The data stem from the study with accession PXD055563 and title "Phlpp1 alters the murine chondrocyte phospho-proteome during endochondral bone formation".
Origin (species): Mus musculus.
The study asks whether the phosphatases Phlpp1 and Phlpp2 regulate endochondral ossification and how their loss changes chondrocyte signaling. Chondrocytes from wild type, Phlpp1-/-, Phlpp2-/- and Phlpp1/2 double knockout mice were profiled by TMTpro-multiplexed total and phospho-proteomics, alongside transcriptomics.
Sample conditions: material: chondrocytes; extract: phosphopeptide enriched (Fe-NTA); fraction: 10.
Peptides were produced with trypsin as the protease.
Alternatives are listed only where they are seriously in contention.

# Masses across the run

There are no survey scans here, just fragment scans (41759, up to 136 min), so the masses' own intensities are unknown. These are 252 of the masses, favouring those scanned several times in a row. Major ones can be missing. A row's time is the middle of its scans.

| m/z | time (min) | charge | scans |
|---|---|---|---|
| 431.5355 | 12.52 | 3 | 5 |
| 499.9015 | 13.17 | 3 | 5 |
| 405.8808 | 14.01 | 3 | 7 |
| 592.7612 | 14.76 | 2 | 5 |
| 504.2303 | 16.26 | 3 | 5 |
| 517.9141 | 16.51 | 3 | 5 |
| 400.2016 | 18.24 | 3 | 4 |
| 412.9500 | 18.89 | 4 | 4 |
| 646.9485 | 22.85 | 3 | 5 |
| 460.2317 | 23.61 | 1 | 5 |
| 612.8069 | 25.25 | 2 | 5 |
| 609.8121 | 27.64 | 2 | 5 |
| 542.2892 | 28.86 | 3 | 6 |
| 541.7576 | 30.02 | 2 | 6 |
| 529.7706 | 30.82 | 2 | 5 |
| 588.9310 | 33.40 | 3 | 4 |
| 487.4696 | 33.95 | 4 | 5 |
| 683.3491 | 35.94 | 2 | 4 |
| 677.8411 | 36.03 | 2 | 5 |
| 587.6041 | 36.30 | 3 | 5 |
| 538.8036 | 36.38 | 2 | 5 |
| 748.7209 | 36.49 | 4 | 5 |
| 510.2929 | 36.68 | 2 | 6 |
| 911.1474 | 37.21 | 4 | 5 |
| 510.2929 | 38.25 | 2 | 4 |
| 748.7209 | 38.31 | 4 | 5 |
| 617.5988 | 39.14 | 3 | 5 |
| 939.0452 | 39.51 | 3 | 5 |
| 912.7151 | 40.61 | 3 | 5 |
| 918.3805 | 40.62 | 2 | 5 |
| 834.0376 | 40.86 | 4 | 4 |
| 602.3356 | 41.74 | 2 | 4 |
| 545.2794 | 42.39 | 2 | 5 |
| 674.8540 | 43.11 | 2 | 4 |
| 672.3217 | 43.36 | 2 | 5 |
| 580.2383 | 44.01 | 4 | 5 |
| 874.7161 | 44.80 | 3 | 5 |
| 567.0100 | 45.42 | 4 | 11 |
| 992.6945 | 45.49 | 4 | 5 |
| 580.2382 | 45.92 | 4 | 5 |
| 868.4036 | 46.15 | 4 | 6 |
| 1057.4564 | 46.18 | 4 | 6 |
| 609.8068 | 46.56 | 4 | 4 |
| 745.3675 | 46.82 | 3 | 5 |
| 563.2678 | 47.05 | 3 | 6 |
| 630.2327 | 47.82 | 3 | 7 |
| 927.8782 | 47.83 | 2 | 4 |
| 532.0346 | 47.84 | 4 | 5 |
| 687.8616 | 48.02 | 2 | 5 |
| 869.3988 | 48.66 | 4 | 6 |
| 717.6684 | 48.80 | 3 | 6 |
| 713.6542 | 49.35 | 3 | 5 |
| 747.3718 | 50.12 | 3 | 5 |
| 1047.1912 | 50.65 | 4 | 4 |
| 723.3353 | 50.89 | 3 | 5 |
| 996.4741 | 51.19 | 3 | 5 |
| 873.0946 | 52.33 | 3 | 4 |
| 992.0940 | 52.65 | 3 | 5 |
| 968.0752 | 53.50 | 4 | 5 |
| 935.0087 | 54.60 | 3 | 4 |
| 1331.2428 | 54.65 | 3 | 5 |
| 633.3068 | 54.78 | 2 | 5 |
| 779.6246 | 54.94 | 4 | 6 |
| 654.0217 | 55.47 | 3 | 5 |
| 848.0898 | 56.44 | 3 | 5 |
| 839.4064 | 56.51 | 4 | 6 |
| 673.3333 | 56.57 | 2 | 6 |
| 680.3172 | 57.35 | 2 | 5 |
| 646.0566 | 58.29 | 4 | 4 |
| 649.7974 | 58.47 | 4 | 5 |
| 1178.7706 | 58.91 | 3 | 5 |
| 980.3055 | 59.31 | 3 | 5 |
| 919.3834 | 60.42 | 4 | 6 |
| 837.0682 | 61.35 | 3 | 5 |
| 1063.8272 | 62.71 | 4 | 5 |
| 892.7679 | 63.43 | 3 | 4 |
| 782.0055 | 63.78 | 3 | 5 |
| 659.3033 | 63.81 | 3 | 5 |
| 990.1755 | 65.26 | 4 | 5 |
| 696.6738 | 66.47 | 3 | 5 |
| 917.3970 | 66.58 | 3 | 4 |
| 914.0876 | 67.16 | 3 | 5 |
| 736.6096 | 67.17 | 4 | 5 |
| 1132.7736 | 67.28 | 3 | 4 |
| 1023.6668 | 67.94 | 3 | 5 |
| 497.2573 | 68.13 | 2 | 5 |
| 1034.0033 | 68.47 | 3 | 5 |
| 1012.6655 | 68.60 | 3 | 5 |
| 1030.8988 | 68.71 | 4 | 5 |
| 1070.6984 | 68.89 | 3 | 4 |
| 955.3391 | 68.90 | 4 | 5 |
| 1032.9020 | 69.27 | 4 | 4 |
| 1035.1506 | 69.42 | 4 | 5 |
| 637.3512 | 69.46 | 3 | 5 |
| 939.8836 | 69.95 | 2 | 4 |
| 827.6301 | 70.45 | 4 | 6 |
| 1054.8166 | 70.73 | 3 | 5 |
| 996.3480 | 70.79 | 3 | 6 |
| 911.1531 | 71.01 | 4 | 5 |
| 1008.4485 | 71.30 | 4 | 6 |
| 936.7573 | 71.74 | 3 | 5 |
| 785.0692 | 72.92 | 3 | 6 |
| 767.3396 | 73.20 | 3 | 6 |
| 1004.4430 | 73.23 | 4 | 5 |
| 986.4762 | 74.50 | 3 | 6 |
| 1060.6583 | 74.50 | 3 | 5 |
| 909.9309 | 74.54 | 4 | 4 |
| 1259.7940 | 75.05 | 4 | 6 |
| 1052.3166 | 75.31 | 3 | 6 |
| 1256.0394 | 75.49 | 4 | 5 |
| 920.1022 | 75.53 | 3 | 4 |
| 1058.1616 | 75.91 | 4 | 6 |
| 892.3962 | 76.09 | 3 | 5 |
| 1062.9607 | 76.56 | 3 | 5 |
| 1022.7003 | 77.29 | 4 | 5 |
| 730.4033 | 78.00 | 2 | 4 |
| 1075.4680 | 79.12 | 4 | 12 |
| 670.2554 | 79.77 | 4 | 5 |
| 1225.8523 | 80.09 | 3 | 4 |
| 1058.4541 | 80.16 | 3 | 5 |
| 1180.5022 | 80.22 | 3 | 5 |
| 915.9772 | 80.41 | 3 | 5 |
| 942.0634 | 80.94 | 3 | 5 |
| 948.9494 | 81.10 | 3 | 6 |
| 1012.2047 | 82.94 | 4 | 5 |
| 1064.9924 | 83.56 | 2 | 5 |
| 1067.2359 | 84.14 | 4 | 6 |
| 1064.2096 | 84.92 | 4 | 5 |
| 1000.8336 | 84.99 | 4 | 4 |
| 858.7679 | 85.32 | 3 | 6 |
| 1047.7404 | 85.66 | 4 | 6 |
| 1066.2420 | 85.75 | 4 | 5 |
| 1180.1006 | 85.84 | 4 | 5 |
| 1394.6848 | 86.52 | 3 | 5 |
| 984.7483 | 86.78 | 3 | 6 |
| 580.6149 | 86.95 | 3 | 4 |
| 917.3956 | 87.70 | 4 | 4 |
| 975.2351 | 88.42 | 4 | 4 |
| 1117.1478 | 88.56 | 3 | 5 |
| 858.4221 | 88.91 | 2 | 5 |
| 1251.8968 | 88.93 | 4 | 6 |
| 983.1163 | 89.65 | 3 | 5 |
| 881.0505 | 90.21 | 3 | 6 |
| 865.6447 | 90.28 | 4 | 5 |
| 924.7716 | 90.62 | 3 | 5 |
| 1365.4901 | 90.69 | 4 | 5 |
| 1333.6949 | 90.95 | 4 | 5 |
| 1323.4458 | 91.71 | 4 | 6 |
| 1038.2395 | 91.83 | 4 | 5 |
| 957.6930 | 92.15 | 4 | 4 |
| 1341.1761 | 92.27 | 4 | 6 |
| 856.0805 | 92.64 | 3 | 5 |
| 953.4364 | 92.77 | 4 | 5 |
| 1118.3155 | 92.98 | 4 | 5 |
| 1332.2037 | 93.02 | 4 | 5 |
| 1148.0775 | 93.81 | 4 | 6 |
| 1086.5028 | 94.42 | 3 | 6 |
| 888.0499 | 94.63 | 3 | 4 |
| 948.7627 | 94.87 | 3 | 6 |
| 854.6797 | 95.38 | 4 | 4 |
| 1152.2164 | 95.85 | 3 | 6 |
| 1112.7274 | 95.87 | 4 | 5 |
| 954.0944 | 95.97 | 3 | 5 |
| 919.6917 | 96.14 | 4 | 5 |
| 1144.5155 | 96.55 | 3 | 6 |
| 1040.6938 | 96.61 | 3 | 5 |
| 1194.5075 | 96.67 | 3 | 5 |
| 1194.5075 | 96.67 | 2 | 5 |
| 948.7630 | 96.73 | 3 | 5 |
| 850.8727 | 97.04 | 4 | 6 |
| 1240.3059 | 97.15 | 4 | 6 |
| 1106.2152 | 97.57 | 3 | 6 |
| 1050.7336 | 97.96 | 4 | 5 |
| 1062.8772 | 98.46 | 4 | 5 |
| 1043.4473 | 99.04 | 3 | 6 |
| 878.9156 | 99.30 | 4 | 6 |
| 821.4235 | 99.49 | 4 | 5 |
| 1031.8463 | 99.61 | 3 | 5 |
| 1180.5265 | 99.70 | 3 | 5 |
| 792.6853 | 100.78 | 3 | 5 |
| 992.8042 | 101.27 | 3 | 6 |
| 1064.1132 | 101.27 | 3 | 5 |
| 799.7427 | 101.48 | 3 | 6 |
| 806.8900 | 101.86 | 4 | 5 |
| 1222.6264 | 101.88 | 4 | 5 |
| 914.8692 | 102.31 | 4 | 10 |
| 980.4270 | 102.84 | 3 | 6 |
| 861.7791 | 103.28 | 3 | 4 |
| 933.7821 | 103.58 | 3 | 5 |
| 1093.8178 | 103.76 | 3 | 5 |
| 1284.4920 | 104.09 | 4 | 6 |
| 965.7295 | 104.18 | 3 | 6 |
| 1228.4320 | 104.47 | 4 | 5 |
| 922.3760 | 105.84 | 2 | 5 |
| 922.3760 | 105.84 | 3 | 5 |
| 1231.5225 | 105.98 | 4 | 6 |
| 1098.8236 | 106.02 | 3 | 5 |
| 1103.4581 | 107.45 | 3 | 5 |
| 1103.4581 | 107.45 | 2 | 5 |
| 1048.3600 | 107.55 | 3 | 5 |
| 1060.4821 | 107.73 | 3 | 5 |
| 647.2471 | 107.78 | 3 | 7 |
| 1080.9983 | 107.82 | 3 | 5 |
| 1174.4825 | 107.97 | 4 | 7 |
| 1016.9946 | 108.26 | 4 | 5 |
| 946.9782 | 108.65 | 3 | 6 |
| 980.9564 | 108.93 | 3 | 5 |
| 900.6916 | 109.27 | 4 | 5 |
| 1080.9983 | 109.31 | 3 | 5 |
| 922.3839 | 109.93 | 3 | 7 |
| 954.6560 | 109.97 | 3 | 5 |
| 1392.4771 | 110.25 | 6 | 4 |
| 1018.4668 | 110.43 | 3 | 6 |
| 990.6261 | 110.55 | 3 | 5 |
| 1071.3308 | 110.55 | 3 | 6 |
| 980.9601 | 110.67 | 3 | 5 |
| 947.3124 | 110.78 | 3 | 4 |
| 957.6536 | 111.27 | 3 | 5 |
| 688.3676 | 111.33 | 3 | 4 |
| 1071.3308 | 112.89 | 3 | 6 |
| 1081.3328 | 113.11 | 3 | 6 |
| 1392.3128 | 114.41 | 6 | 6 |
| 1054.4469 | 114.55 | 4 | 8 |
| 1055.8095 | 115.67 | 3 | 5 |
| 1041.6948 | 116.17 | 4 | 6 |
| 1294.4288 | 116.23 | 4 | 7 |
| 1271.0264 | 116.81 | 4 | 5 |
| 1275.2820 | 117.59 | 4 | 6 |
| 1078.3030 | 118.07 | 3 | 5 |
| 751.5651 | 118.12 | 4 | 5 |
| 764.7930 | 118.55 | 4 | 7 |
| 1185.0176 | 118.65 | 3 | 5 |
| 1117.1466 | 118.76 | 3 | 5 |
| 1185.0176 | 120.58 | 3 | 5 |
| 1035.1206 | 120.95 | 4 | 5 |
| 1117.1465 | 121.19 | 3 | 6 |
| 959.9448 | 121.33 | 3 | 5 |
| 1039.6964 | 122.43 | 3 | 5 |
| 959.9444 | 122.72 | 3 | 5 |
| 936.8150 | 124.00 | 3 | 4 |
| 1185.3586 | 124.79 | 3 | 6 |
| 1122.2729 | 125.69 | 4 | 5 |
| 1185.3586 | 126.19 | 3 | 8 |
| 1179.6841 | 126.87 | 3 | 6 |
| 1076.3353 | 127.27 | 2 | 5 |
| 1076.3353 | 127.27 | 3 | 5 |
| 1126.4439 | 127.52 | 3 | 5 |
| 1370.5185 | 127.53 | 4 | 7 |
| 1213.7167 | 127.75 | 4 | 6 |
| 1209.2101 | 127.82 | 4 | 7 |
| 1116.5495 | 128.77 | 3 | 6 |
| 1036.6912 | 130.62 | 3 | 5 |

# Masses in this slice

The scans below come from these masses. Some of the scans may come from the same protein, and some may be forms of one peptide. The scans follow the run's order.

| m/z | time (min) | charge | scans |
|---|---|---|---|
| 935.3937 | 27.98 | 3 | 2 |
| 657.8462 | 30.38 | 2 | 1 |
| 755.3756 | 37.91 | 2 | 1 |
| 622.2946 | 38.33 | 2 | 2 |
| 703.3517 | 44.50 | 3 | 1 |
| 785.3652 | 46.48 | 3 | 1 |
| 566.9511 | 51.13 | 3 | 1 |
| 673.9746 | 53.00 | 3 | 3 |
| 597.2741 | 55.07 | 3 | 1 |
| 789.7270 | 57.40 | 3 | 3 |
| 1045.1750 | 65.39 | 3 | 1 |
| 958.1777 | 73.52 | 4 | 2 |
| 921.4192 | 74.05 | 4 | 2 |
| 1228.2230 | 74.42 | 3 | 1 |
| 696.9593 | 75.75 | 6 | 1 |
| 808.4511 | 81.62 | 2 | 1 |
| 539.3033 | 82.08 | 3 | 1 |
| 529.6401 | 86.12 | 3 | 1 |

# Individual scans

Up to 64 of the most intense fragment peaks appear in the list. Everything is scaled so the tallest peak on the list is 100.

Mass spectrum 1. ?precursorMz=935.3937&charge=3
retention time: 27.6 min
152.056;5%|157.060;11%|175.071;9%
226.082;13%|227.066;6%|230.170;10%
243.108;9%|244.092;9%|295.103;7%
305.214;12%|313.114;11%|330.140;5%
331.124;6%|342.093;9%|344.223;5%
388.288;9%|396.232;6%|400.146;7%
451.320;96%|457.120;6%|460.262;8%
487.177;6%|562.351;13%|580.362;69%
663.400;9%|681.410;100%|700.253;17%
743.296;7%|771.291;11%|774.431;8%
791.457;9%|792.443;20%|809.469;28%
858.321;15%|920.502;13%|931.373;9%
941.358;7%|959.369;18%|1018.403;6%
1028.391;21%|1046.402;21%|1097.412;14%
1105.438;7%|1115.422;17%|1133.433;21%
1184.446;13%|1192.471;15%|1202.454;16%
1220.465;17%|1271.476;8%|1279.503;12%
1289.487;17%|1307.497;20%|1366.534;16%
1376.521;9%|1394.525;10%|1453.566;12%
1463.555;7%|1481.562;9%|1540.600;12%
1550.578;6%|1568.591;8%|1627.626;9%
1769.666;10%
Hits:
  (ac)-S(ph)DDDSRASTSSSSSSSSNQQTEK(tmtpro)	0.95
Protein: Ubiquitin-conjugating enzyme E2 E1 (Ube2e1, P52482)
Matched peaks:
157.060,int(SS-H2O)
175.071,int(SS)
227.066,b2-H3PO4
243.108,int(NQ)
305.214,whole tag
330.140,int(SNQ)
342.093,b3-H3PO4
396.232,y4-H2O^2+
451.320,y1
457.120,b4-H3PO4
460.262,y5-H2O^2+
562.351,y2-H2O
580.362,y2
663.400,y3-H2O
681.410,y3
700.253,b6-H3PO4
771.291,b7-H3PO4
791.457,y4-H2O
792.443,y4-NH3
809.469,y4
858.321,b8-H3PO4
920.502,y5-NH3
959.369,b9-H3PO4
1046.402,b10-H3PO4
1133.433,b11-H3PO4
1220.465,b12-H3PO4
1307.497,b13-H3PO4
1394.525,b14-H3PO4
1481.562,b15-H3PO4
1568.591,b16-H3PO4
1769.666,b18-H3PO4

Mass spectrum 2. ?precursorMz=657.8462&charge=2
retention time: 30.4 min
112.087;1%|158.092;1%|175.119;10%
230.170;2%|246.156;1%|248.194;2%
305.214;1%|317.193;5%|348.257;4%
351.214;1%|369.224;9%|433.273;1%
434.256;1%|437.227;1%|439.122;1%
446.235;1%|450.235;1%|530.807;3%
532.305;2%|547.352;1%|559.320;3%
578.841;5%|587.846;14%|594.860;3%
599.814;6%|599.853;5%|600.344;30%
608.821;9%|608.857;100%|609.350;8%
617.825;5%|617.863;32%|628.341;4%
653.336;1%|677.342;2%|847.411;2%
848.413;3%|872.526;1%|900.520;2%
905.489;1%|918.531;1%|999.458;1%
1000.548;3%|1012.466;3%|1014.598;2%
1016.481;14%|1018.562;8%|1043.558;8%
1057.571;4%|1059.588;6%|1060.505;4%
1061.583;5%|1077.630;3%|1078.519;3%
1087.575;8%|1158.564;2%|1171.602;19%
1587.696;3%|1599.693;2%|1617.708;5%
Hits:
  (tmtpro)-QRS(ph)LEAAR	0.99
Protein: Intersectin-1 (Itsn1, Q9Z0R4)
Matched peaks:
112.087,immonium R-NH3
158.092,y1-NH3
175.119,y1
246.156,y2
305.214,whole tag
317.193,y3
433.273,b1
446.235,y4
559.320,y5
608.857,p-H3PO4^2+
628.341,y6-H3PO4
900.520,b5-H3PO4

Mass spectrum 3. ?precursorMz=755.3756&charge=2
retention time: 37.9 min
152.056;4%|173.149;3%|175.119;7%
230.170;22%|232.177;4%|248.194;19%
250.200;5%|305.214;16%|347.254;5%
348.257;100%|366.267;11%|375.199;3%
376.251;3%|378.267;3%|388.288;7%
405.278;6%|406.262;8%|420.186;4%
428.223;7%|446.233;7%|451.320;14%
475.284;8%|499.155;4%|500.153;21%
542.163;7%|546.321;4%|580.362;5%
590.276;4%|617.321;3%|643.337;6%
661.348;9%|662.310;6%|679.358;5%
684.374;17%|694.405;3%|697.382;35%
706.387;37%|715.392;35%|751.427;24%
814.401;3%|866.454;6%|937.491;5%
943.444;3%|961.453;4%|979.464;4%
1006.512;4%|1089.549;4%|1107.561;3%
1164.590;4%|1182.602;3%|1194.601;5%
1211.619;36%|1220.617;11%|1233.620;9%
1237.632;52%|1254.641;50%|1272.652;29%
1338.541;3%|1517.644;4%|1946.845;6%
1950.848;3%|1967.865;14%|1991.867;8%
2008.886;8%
Hits:
  (tmtpro)-TS(ph)ADGNEK(tmtpro)	0.99
Protein: 14-3-3 protein gamma (Ywhag, P61982)
Matched peaks:
305.214,whole tag
378.267,a1
406.262,b1
451.320,y1
475.284,b2-H3PO4
546.321,b3-H3PO4
580.362,y2
661.348,b4-H3PO4
694.405,y3
706.387,p-H3PO4^2+
751.427,y4
866.454,y5
937.491,y6
961.453,b7-H3PO4
1006.512,y7-H3PO4

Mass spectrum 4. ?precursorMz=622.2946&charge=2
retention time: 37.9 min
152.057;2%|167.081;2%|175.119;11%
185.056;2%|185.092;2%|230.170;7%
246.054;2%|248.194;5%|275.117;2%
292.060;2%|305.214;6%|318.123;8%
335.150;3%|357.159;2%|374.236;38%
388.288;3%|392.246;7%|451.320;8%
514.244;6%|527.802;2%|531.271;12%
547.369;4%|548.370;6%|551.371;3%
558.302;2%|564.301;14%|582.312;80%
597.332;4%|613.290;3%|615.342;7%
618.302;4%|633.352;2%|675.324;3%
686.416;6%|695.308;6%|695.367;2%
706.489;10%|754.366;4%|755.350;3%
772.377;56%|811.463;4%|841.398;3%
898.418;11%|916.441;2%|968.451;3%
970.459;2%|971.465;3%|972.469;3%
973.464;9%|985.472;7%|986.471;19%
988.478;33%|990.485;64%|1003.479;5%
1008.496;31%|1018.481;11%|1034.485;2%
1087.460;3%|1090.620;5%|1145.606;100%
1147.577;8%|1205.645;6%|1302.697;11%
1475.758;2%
Hits:
  (tmtpro)-S(ph)PGSPVC(cam)R	0.99
Protein: Glucocorticoid-induced transcript 1 protein (Glcci1, Q8K3I9)
Matched peaks:
175.119,y1
305.214,whole tag
318.123,y2-NH3
335.150,y2
514.244,y4-NH3
531.271,y4
613.290,p-H2O^2+
615.342,b4-H3PO4
618.302,y5
675.324,y6
695.308,b4-H2O
754.366,y7-H2O
755.350,y7-NH3
772.377,y7
811.463,b6-H3PO4

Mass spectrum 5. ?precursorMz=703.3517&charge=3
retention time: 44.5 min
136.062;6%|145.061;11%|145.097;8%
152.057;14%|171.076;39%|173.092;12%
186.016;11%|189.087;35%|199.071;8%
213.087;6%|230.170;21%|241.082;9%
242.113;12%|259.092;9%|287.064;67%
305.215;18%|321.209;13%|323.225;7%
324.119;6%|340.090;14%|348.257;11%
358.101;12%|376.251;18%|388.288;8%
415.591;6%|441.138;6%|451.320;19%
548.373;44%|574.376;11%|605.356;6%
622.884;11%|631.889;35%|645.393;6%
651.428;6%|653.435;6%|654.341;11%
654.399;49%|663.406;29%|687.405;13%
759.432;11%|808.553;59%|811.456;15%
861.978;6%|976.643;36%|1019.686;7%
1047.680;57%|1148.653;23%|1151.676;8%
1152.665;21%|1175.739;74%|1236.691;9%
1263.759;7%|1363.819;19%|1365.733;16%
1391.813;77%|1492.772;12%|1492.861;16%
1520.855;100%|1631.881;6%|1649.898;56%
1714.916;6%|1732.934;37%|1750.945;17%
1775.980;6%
Hits:
  (tmtpro)-AK(tmtpro)PAAQSEEETATS(ph)	0.60
  (tmtpro)-AK(tmtpro)PAAQSEEETAT(ph)S	0.35
Localization is not certain.
Protein: Eukaryotic translation initiation factor 3 subunit B (Eif3b, Q8JZQ9)
Matched peaks under the best match:
145.097,int(TA-CO)
173.092,int(TA)
186.016,y1
189.087,y2-H3PO4
241.082,int(EE-H2O)
259.092,int(EE)
287.064,y2
305.215,whole tag
340.090,y3-H2O
348.257,a1
358.101,y3
376.251,b1
441.138,y4-H2O
622.884,b7-H2O^2+
631.889,b7^2+
687.405,b8-H2O^2+
808.553,b2
976.643,b4
1019.686,a5
1047.680,b5
1175.739,b6
1363.819,a8
1391.813,b8
1492.861,a9
1520.855,b9
1631.881,b10-H2O
1649.898,b10
1732.934,b11-H2O
1750.945,b11

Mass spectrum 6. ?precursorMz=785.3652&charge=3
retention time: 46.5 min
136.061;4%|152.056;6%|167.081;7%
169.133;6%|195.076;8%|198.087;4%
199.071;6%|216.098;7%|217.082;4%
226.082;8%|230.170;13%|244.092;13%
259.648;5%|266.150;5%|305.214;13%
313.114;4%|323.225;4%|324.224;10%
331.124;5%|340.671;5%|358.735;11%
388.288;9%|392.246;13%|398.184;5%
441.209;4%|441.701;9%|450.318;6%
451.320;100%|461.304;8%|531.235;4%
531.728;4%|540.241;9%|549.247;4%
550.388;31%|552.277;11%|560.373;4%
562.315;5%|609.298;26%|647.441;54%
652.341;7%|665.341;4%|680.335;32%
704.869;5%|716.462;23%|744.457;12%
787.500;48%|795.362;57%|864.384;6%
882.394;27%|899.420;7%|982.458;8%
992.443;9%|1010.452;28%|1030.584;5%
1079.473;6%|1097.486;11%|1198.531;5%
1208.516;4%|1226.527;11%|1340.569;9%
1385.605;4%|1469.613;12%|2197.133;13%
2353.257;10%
Hits:
  (tmtpro)-SC(cam)GADSQSENEAS(ph)PVK(tmtpro)	0.99
Protein: AN1-type zinc finger protein 3 (Zfand3, Q497H0)
Matched peaks:
198.087,int(SQ-H2O)
199.071,int(SE-H2O)
216.098,int(SQ)
217.082,int(SE)
226.082,int(EN-H2O)
244.092,int(EN)
305.214,whole tag
313.114,int(DSQ-H2O)
324.224,y3^2+
331.124,int(DSQ)
358.735,y4-H3PO4^2+
392.246,b1
451.320,y1
550.388,y2
552.277,b2
609.298,b3
647.441,y3
652.341,a4
680.335,b4
716.462,y4-H3PO4
787.500,y5-H3PO4
795.362,b5
864.384,b6-H2O
882.394,b6
982.458,a7
992.443,b7-H2O
1010.452,b7
1030.584,y7-H3PO4
1079.473,b8-H2O
1097.486,b8
1198.531,a9
1208.516,b9-H2O
1226.527,b9
1340.569,b10
1469.613,b11

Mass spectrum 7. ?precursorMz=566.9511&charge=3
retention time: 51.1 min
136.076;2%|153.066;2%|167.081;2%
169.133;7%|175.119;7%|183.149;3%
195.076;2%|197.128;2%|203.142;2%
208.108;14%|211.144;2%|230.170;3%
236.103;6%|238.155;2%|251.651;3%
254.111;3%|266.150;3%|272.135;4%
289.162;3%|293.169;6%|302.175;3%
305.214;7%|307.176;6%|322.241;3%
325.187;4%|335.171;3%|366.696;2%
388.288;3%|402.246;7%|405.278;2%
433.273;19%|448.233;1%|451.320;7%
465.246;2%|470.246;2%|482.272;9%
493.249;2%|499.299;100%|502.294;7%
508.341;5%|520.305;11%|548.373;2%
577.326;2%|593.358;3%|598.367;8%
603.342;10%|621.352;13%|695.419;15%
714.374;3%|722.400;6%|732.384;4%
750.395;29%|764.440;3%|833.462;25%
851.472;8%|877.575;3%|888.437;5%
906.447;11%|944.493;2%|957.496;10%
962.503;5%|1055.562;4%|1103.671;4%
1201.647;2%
Hits:
  (tmtpro)-QSTESS(ph)PVPLNR	0.90
  (tmtpro)-QSTES(ph)SPVPLNR	0.10
Localization is not certain.
Protein: Bromodomain adjacent to zinc finger domain protein 1A (Baz1a, O88379)
Matched peaks under the best match:
169.133,int(PV-CO)
175.119,y1
183.149,int(PL-CO)
197.128,int(PV)
211.144,int(PL)
272.135,y2-NH3
289.162,y2
305.214,whole tag
325.187,int(PLN)
402.246,y3
405.278,a1
433.273,b1
482.272,y4-NH3
499.299,y4
502.294,b2-H2O
520.305,b2
593.358,a3
598.367,y5
603.342,b3-H2O
621.352,b3
695.419,y6
722.400,a4
732.384,b4-H2O
750.395,b4
764.440,y7-H3PO4
851.472,y8-H3PO4
906.447,b6-H3PO4

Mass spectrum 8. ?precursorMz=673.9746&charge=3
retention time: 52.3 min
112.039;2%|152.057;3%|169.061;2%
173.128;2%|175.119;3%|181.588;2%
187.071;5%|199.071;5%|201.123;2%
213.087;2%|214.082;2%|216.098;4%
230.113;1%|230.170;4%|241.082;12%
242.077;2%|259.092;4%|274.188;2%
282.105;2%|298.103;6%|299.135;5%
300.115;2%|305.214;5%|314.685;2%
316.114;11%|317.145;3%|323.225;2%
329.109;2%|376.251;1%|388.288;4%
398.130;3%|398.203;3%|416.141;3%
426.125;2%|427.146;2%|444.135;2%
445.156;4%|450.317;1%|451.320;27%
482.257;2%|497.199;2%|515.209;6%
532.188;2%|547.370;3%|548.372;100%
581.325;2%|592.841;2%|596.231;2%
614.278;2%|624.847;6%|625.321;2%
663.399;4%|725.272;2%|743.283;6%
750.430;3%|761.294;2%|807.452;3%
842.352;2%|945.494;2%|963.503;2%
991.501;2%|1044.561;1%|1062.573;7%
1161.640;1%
Hits:
  (ac)-SEGESQTVVSS(ph)GSDPK(tmtpro)	0.50
  (ac)-SEGESQTVVS(ph)SGSDPK(tmtpro)	0.50
Localization is not certain.
Protein: Nuclear receptor-binding protein (Nrbp1, Q99J45)
Matched peaks under the best match:
169.061,int(EG-H2O)
173.128,int(TV-CO)
187.071,int(EG)
201.123,int(TV)
213.087,int(DP)
216.098,int(SQ)
230.113,int(QT)
241.082,b2-H2O
259.092,b2
298.103,b3-H2O
299.135,int(SQT-H2O)
305.214,whole tag
316.114,b3
317.145,int(SQT)
427.146,b4-H2O
445.156,b4
451.320,y1
482.257,y7-H3PO4^2+
532.188,b5
548.372,y2
581.325,y9-H3PO4^2+
663.399,y3
743.283,b7-H2O
750.430,y4
761.294,b7
807.452,y5
842.352,b8-H2O
963.503,y7-H3PO4
1062.573,y8-H3PO4
1161.640,y9-H3PO4

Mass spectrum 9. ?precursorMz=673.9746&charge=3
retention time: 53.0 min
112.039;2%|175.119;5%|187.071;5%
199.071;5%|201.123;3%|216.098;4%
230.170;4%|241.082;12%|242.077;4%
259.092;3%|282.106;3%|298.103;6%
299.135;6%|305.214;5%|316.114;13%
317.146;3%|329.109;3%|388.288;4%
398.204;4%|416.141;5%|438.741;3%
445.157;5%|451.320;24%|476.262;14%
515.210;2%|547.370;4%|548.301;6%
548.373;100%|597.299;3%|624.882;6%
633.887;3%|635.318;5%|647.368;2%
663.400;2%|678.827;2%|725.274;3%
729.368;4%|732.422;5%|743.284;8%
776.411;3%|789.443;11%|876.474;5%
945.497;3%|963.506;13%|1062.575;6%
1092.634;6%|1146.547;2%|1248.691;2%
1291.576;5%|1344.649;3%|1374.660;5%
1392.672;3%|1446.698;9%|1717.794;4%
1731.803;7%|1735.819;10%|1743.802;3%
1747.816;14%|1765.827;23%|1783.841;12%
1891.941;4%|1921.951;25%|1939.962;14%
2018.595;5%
Hits:
  (ac)-SEGESQTVVSSGS(ph)DPK(tmtpro)	0.95
Protein: Nuclear receptor-binding protein (Nrbp1, Q99J45)
Matched peaks:
187.071,int(EG)
201.123,int(TV)
216.098,int(SQ)
241.082,b2-H2O
259.092,b2
298.103,b3-H2O
299.135,int(SQT-H2O)
305.214,whole tag
316.114,b3
317.146,int(SQT)
438.741,y6-H3PO4^2+
445.157,b4
451.320,y1
548.373,y2
663.400,y3
732.422,y4-H3PO4
743.284,b7-H2O
789.443,y5-H3PO4
876.474,y6-H3PO4
963.506,y7-H3PO4
1062.575,y8-H3PO4
1743.802,y14-H2O

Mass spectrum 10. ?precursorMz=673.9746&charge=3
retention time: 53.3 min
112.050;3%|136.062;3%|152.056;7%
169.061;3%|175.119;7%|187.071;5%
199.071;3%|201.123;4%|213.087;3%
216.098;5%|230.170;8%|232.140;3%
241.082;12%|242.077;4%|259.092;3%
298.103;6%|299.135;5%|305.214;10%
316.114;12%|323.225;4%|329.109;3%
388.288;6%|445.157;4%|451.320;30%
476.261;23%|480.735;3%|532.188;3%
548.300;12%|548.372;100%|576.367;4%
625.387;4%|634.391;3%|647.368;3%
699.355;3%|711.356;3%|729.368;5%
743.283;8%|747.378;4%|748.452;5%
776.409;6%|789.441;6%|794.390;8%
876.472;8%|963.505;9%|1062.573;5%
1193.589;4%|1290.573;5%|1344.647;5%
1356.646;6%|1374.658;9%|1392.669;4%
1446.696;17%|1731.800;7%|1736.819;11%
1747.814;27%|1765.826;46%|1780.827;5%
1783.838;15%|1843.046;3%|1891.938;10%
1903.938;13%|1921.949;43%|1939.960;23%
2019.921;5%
Same precursor as scan 9 and at about the same time. Recurring here: scan 9's b2, b3, b4, y1 and y2.
Hits:
  (ac)-SEGESQTVVSSGS(ph)DPK(tmtpro)	0.90
  (ac)-SEGESQTVVSS(ph)GSDPK(tmtpro)	0.05
Localization is not certain.
Protein: Nuclear receptor-binding protein (Nrbp1, Q99J45)
Matched peaks under the best match:
241.082,b2-H2O
259.092,b2
298.103,b3-H2O
305.214,whole tag
316.114,b3
445.157,b4
451.320,y1
532.188,b5
548.372,y2
743.283,b7-H2O
789.441,y5-H3PO4
876.472,y6-H3PO4
963.505,y7-H3PO4
1062.573,y8-H3PO4

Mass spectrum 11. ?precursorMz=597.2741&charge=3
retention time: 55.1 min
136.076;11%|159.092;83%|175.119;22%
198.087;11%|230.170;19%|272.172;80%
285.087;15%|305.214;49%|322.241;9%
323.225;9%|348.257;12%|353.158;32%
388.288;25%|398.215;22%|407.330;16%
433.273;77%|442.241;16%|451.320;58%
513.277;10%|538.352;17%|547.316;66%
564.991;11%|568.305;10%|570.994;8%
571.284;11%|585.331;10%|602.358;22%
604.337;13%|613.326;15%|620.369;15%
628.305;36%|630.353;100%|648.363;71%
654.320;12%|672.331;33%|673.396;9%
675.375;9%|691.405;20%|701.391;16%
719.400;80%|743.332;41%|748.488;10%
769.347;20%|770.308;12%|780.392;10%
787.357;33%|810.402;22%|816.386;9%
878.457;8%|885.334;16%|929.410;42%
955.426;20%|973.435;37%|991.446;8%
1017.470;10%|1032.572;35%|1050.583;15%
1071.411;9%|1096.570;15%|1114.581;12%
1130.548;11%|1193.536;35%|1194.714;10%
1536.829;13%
Hits:
  (tmtpro)-QNTAWDTETS(ph)PR	0.90
  (tmtpro)-QNTAWDTET(ph)SPR	0.10
Localization is not certain.
Protein: Trinucleotide repeat-containing gene 6A protein (Tnrc6a, Q3UHK8)
Matched peaks under the best match:
159.092,immonium W
175.119,y1
272.172,y2
305.214,whole tag
433.273,b1
442.241,y4-H3PO4
547.316,b2
571.284,y5-H3PO4
620.369,a3
630.353,b3-H2O
648.363,b3
672.331,y6-H3PO4
691.405,a4
701.391,b4-H2O
719.400,b4
770.308,y6
787.357,y7-H3PO4
885.334,y7
973.435,y8-H3PO4
1071.411,y8

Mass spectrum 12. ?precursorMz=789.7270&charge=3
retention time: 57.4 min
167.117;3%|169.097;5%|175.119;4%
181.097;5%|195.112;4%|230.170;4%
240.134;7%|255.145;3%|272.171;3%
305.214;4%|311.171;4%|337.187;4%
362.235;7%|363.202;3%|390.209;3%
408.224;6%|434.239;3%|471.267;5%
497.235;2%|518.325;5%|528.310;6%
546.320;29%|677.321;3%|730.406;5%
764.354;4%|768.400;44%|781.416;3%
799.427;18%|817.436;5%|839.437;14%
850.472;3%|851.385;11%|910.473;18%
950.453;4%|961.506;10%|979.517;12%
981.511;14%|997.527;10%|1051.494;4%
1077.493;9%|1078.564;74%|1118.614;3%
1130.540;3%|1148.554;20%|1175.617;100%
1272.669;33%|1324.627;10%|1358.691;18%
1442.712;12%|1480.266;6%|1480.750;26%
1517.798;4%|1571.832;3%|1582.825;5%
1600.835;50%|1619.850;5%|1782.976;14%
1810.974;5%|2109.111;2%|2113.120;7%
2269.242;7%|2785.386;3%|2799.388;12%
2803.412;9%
Hits:
  (tmtpro)-GPSPSSPT(ph)PPPAAAPAEQAPR	0.75
  (tmtpro)-GPSPSS(ph)PTPPPAAAPAEQAPR	0.20
Localization is not certain.
Protein: Glucocorticoid-induced transcript 1 protein (Glcci1, Q8K3I9)
Matched peaks under the best match:
167.117,int(PP-CO)
169.097,int(PA)
175.119,y1
195.112,int(PP)
240.134,int(PAA)
255.145,y2-NH3
272.171,y2
305.214,whole tag
311.171,int(PAAA)
337.187,int(PPAA)
362.235,b1
363.202,int(PPPA)
408.224,int(PPAAA)
434.239,int(PPPAA)
471.267,y4
497.235,int(PAEQA)
518.325,a3
528.310,b3-H2O
546.320,b3
730.406,b5
768.400,y7
799.427,b6-H2O
817.436,b6
839.437,y8
910.473,y9
981.511,y10
997.527,b8-H3PO4
1077.493,b8-H2O
1078.564,y11
1175.617,y12
1272.669,y13

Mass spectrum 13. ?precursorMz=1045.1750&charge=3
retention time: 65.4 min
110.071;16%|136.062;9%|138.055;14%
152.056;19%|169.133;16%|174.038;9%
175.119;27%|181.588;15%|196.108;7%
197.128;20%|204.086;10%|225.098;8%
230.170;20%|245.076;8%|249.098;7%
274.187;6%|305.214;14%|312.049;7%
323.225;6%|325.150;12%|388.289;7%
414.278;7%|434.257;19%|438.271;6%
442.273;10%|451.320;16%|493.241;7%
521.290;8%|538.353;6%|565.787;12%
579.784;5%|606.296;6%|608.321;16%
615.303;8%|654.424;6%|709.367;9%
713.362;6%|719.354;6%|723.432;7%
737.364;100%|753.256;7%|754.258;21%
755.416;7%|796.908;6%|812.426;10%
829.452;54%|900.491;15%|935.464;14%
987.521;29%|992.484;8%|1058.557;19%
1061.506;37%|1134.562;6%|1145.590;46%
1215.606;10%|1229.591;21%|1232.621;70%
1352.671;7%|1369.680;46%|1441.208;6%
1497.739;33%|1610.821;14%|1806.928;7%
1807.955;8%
Hits:
  (tmtpro)-ESSEPTGS(ph)PAPVIQHSSASAPSNGLSVR	0.99
Protein: Cyclic AMP-dependent transcription factor ATF-7 (Atf7, Q3TZR9)
Matched peaks:
110.071,immonium H
169.133,int(PV-CO)
175.119,y1
197.128,int(PV)
225.098,int(HS)
274.187,y2
305.214,whole tag
434.257,b1
438.271,int(PVIQ)
521.290,b2
608.321,b3
709.367,a4
719.354,b4-H2O
737.364,b4
796.908,y16-H2O^2+
812.426,y8-NH3
829.452,y8
900.491,y9
935.464,b6
987.521,y10
992.484,b7
1058.557,y11
1061.506,b8-H3PO4
1145.590,y12
1215.606,y13-NH3
1229.591,b10-H3PO4
1232.621,y13
1369.680,y14
1497.739,y15
1610.821,y16
1806.928,y18

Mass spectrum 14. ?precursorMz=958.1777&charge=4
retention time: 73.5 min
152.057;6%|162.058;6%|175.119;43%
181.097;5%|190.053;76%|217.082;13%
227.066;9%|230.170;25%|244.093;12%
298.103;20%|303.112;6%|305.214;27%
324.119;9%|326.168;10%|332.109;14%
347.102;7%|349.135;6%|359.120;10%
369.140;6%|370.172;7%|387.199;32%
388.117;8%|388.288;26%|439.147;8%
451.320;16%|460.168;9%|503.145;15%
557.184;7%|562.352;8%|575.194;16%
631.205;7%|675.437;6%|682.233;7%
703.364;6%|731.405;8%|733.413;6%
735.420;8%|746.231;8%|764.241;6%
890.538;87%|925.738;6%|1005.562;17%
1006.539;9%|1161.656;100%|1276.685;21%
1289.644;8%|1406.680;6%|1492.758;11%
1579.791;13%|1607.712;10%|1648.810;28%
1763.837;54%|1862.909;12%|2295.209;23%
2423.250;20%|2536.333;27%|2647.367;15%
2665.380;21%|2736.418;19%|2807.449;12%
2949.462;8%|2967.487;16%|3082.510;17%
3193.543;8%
Hits:
  (ac)-M(ox)TDDQDC(cam)AAELEK(tmtpro)VDS(ph)SSEDGVDAK(tmtpro)PDR	0.90
  (ac)-M(ox)TDDQDC(cam)AAELEK(tmtpro)VDSS(ph)SEDGVDAK(tmtpro)PDR	0.10
Localization is not certain.
Protein: Caspase-7 (Casp7, P97864)
Matched peaks under the best match:
162.058,a1
175.119,y1
190.053,b1
217.082,int(TD)
244.093,int(DQ)
303.112,int(C(cam)AA)
305.214,whole tag
332.109,int(TDD)
347.102,int(DC(cam)A)
359.120,int(DDQ)
370.172,y3-NH3
387.199,y3
388.117,b3-H2O
460.168,int(TDDQ)
503.145,b4-H2O
562.352,int(EK(tmtpro))
631.205,b5-H2O
675.437,int(LEK(tmtpro))
703.364,y10^2+
746.231,b6-H2O
764.241,b6
890.538,y5
1005.562,y6
1161.656,y8
1276.685,y9
1492.758,y11
1579.791,y12
1648.810,y13-H3PO4
1763.837,y14-H3PO4
1862.909,y15-H3PO4
2295.209,y16-H3PO4

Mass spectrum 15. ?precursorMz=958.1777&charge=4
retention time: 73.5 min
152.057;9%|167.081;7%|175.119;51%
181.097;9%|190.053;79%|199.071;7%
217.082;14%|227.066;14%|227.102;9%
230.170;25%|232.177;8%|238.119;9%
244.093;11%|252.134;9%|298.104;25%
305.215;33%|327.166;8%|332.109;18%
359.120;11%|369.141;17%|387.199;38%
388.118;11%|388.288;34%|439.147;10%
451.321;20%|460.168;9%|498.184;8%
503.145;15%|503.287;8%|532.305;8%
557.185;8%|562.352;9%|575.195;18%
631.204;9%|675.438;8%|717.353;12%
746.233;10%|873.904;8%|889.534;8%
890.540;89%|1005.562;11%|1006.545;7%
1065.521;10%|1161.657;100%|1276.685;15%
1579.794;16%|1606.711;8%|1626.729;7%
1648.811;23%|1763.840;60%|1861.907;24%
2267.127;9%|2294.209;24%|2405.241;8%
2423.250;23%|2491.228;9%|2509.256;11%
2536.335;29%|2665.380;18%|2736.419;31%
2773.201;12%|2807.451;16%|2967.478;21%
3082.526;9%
Same precursor as scan 14 and at about the same time. Shared peaks include scan 14's b1, y1, y3, y5, y6, y8, y9 and y12.
Hits:
  (ac)-M(ox)TDDQDC(cam)AAELEK(tmtpro)VDS(ph)SSEDGVDAK(tmtpro)PDR	0.60
  (ac)-M(ox)T(ph)DDQDC(cam)AAELEK(tmtpro)VDSSSEDGVDAK(tmtpro)PDR	0.15
  (ac)-M(ox)TDDQDC(cam)AAELEK(tmtpro)VDSS(ph)SEDGVDAK(tmtpro)PDR	0.05
  (ac)-M(ox)TDDQDC(cam)AAELEK(tmtpro)VDSSS(ph)EDGVDAK(tmtpro)PDR	0.05
Localization is not certain.
Protein: Caspase-7 (Casp7, P97864)
Matched peaks under the best match:
175.119,y1
190.053,b1
199.071,int(TD-H2O)
217.082,int(TD)
227.102,b2-CH4SO
244.093,int(DQ)
305.215,whole tag
332.109,int(TDD)
359.120,int(DDQ)
387.199,y3
388.118,b3-H2O
460.168,int(TDDQ)
503.145,b4-H2O
503.287,y6^2+
562.352,int(EK(tmtpro))
631.204,b5-H2O
675.438,int(LEK(tmtpro))
746.233,b6-H2O
873.904,y13^2+
890.540,y5
1005.562,y6
1161.657,y8
1276.685,y9
1579.794,y12
1648.811,y13-H3PO4
1763.840,y14-H3PO4

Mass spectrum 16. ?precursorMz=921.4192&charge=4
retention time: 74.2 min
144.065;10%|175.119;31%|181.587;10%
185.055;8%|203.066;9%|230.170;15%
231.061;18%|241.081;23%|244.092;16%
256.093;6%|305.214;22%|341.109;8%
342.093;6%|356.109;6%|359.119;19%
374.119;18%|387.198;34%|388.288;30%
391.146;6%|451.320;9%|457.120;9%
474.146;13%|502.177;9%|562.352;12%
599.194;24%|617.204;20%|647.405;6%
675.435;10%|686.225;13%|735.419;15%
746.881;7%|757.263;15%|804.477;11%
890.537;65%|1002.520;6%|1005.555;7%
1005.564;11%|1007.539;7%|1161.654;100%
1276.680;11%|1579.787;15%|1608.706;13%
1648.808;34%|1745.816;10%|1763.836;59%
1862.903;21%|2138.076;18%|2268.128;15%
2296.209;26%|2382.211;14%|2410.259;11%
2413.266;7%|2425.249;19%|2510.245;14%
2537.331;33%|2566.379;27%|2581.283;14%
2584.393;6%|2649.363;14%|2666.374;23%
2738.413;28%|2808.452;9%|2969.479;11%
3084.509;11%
Against scan 14, the neutral mass is about 147.03 Da lighter. Recurring here: that scan's y1, y3, y5, y6, y8, y9 and y12. Shifted by that mass: that scan's b6 to 617.204 (b5 here).
Hits:
  (ac)-TDDQDC(cam)AAELEK(tmtpro)VDS(ph)SSEDGVDAK(tmtpro)PDR	0.80
  (ac)-TDDQDC(cam)AAELEK(tmtpro)VDSS(ph)SEDGVDAK(tmtpro)PDR	0.15
Localization is not certain.
Protein: Caspase-7 (Casp7, P97864)
Matched peaks under the best match:
144.065,b1
175.119,y1
203.066,int(DD-CO)
231.061,int(DD)
241.081,b2-H2O
244.092,int(DQ)
305.214,whole tag
356.109,b3-H2O
359.119,int(DDQ)
374.119,b3
387.198,y3
474.146,int(DDQD)
502.177,b4
562.352,int(EK(tmtpro))
599.194,b5-H2O
617.204,b5
647.405,int(K(tmtpro)VD)
675.435,int(LEK(tmtpro))
746.881,y11^2+
804.477,int(ELEK(tmtpro))
890.537,y5
1005.564,y6
1161.654,y8
1276.680,y9
1579.787,y12
1648.808,y13-H3PO4
1763.836,y14-H3PO4
1862.903,y15-H3PO4
2537.331,y18-H3PO4
2666.374,y19-H3PO4
2808.452,y21-H3PO4

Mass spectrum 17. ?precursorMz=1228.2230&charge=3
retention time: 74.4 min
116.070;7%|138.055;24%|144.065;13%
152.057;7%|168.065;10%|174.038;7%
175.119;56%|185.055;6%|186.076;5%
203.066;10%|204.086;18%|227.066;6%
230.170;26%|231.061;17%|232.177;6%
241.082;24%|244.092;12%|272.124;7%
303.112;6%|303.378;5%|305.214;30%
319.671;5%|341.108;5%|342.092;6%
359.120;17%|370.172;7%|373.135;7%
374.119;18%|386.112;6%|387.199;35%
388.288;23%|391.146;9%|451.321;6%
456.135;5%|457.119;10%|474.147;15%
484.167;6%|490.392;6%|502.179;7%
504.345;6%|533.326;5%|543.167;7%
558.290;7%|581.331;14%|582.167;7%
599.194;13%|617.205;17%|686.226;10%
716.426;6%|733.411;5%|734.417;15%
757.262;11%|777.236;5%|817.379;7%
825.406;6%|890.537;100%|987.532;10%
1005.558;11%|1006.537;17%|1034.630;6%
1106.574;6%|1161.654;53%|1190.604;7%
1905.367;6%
Hits:
  (ac)-TDDQDC(cam)AAELEK(tmtpro)VDS(ph)SSEDGVDAK(tmtpro)PDR	0.35
  (ac)-TDDQDC(cam)AAELEK(tmtpro)VDSSS(ph)EDGVDAK(tmtpro)PDR	0.30
  (ac)-TDDQDC(cam)AAELEK(tmtpro)VDSS(ph)SEDGVDAK(tmtpro)PDR	0.25
Localization is not certain.
Protein: Caspase-7 (Casp7, P97864)
Matched peaks under the best match:
116.070,a1
144.065,b1
175.119,y1
203.066,int(DD-CO)
231.061,int(DD)
241.082,b2-H2O
244.092,int(DQ)
272.124,int(AAE)
303.112,int(C(cam)AA)
305.214,whole tag
359.120,int(DDQ)
370.172,y3-NH3
374.119,b3
387.199,y3
474.147,int(DDQD)
484.167,b4-H2O
502.179,b4
504.345,int(AK(tmtpro))
581.331,y8^2+
599.194,b5-H2O
617.205,b5
716.426,int(DAK(tmtpro)P)
777.236,b6
890.537,y5
1005.558,y6
1161.654,y8

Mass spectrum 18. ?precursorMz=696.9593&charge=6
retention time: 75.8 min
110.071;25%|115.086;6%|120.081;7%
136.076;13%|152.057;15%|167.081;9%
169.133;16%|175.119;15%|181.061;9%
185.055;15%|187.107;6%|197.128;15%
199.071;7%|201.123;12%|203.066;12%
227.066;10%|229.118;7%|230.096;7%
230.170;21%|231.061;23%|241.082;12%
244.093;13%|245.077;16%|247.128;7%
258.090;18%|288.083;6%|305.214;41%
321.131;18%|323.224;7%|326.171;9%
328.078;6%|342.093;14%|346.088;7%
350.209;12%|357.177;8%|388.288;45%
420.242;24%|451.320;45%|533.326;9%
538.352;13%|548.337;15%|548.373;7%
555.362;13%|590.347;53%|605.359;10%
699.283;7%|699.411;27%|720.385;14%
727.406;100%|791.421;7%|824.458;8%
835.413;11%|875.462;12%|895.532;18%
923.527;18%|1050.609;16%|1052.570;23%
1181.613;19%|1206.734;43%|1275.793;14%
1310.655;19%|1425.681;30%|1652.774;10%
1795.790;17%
Hits:
  (tmtpro)-DLGHPVEEEDES(ph)GDQEDDDDEIDDGDK(tmtpro)DQDI	0.90
Protein: General vesicular transport factor p115 (Uso1, Q9Z1Z0)
Matched peaks:
110.071,immonium H
229.118,y2-H2O
247.128,y2
288.083,int(DDG)
305.214,whole tag
326.171,int(PVE)
346.088,int(DDD)
357.177,y3-H2O
420.242,b1
533.326,b2
590.347,b3
605.359,int(GDK(tmtpro))
699.283,int(PVEEED)
699.411,a4
720.385,int(DGDK(tmtpro))
727.406,b4
791.421,int(DK(tmtpro)DQ)
824.458,b5
895.532,a6
923.527,b6
1052.570,b7
1181.613,b8
1310.655,b9
1425.681,b10
1795.790,b14-H3PO4

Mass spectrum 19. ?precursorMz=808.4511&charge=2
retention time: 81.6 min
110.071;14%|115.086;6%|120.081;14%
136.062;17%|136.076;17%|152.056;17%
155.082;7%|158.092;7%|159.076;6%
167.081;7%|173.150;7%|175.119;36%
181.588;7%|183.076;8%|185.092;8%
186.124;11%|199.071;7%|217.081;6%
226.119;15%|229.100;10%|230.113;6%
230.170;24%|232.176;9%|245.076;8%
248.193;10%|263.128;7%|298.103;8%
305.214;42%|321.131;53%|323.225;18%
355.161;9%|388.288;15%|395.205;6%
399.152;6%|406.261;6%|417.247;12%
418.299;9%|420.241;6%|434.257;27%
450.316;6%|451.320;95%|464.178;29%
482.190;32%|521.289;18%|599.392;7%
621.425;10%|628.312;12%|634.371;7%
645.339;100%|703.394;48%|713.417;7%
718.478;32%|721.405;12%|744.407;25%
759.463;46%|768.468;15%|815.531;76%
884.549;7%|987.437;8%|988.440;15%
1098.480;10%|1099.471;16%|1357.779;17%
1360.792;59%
Hits:
  (tmtpro)-ESLS(ph)PPGLK(tmtpro)	0.99
Protein: Centrosomal P4.1-associated protein (Cpap, Q569L8)
Matched peaks:
305.214,whole tag
406.261,a1
434.257,b1
451.320,y1
521.289,b2
621.425,y3
634.371,b3
703.394,b4-H3PO4
718.478,y4
759.463,p-H3PO4^2+
815.531,y5
884.549,y6-H3PO4

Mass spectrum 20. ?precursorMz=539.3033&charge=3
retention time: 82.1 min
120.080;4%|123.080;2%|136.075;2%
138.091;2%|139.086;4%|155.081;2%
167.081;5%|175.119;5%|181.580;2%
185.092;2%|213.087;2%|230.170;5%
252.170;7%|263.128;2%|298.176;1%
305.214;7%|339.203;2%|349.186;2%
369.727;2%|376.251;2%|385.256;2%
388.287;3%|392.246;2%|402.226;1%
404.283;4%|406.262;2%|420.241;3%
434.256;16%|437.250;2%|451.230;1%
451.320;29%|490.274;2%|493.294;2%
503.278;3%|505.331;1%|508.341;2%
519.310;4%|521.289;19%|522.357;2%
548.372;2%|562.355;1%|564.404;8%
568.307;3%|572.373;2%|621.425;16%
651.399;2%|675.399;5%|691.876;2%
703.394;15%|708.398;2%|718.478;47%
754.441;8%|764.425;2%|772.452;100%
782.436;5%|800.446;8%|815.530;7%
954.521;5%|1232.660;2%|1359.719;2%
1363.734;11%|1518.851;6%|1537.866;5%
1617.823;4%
The same neutral mass as scan 19, in a different charge state and at about the same time. Recurring here: scan 19's b1, b2, y1, y3, y4 and y5.
Hits:
  (tmtpro)-ESLS(ph)PPGLK(tmtpro)	0.99
Protein: Centrosomal P4.1-associated protein (Cpap, Q569L8)
Matched peaks:
155.081,int(PG)
305.214,whole tag
406.262,a1
434.256,b1
451.320,y1
493.294,a2
503.278,b2-H2O
521.289,b2
564.404,y2
621.425,y3
703.394,b4-H3PO4
718.478,y4
800.446,b5-H3PO4
815.530,y5
954.521,b7-H3PO4

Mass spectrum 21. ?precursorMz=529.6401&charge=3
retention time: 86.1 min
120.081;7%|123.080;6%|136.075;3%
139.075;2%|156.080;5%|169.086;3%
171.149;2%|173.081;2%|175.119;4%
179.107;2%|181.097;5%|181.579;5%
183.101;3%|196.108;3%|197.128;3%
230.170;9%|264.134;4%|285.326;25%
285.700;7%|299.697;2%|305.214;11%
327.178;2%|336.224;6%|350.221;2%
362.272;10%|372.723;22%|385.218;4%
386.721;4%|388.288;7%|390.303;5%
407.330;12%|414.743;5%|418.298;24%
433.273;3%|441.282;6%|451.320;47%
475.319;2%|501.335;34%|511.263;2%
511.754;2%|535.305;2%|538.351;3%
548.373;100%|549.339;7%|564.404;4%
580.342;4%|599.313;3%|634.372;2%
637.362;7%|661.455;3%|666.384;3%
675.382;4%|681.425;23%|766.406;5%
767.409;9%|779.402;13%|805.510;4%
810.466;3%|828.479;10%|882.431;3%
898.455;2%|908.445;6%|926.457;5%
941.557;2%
Hits:
  (tmtpro)-IT(ph)PTELPK(tmtpro)	0.85
Protein: Intersectin-1 (Itsn1, Q9Z0R4)
Matched peaks:
305.214,whole tag
390.303,a1
418.298,b1
451.320,y1
501.335,b2-H3PO4
548.373,y2
599.313,b2
661.455,y3
779.402,b4-H2O
828.479,b5-H3PO4
898.455,a5
908.445,b5-H2O
926.457,b5
941.557,b6-H3PO4

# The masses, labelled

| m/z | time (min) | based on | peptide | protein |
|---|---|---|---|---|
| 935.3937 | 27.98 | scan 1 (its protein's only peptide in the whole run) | (ac)-S(ph)DDDSRASTSSSSSSSSNQQTEK(tmtpro) | Ube2e1 (rests on one peptide) |
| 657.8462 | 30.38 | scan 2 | (tmtpro)-QRS(ph)LEAAR | Itsn1 |
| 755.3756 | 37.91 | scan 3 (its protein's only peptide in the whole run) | (tmtpro)-TS(ph)ADGNEK(tmtpro) | Ywhag (rests on one peptide) |
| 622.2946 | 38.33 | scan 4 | (tmtpro)-S(ph)PGSPVC(cam)R | Glcci1 |
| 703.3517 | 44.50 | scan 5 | (tmtpro)-AK(tmtpro)PAAQSEEETATS(ph) (site uncertain) | Eif3b |
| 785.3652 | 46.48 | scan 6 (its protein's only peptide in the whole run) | (tmtpro)-SC(cam)GADSQSENEAS(ph)PVK(tmtpro) | Zfand3 (rests on one peptide) |
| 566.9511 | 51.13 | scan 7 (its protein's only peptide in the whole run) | (tmtpro)-QSTESS(ph)PVPLNR (site uncertain) | Baz1a (rests on one peptide) |
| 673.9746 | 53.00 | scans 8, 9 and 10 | (ac)-SEGESQTVVSSGS(ph)DPK(tmtpro) | Nrbp1 |
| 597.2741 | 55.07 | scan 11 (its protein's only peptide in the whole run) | (tmtpro)-QNTAWDTETS(ph)PR (site uncertain) | Tnrc6a (rests on one peptide) |
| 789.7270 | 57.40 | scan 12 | (tmtpro)-GPSPSSPT(ph)PPPAAAPAEQAPR (site uncertain) | Glcci1 |
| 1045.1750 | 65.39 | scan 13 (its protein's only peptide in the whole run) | (tmtpro)-ESSEPTGS(ph)PAPVIQHSSASAPSNGLSVR | Atf7 (rests on one peptide) |
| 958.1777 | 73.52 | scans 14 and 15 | (ac)-M(ox)TDDQDC(cam)AAELEK(tmtpro)VDS(ph)SSEDGVDAK(tmtpro)PDR (site uncertain) | Casp7 |
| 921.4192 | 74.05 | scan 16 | (ac)-TDDQDC(cam)AAELEK(tmtpro)VDS(ph)SSEDGVDAK(tmtpro)PDR (site uncertain) | Casp7 |
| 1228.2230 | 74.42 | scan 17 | (ac)-TDDQDC(cam)AAELEK(tmtpro)VDS(ph)SSEDGVDAK(tmtpro)PDR (site uncertain) | Casp7 |
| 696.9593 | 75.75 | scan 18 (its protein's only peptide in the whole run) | (tmtpro)-DLGHPVEEEDES(ph)GDQEDDDDEIDDGDK(tmtpro)DQDI | Uso1 (rests on one peptide) |
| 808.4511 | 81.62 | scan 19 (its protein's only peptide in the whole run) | (tmtpro)-ESLS(ph)PPGLK(tmtpro) | Cpap (rests on one peptide) |
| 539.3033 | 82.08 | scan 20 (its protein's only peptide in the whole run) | (tmtpro)-ESLS(ph)PPGLK(tmtpro) | Cpap (rests on one peptide) |
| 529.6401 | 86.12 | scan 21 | (tmtpro)-IT(ph)PTELPK(tmtpro) | Itsn1 |

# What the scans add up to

- Scans 2 and 21: 2 peptides of Intersectin-1 (Itsn1, Q9Z0R4). These scans cover residues 621-628 and 1136-1143 of its 1714 residues.
- Scans 4 and 12: 2 peptides of Glucocorticoid-induced transcript 1 protein (Glcci1, Q8K3I9). These scans cover residues 94-114 and 136-143 of its 537 residues.
- Scans 14, 15, 16 and 17: 2 peptides of Caspase-7 (Casp7, P97864). These scans cover residues 1-28 of its 303 residues.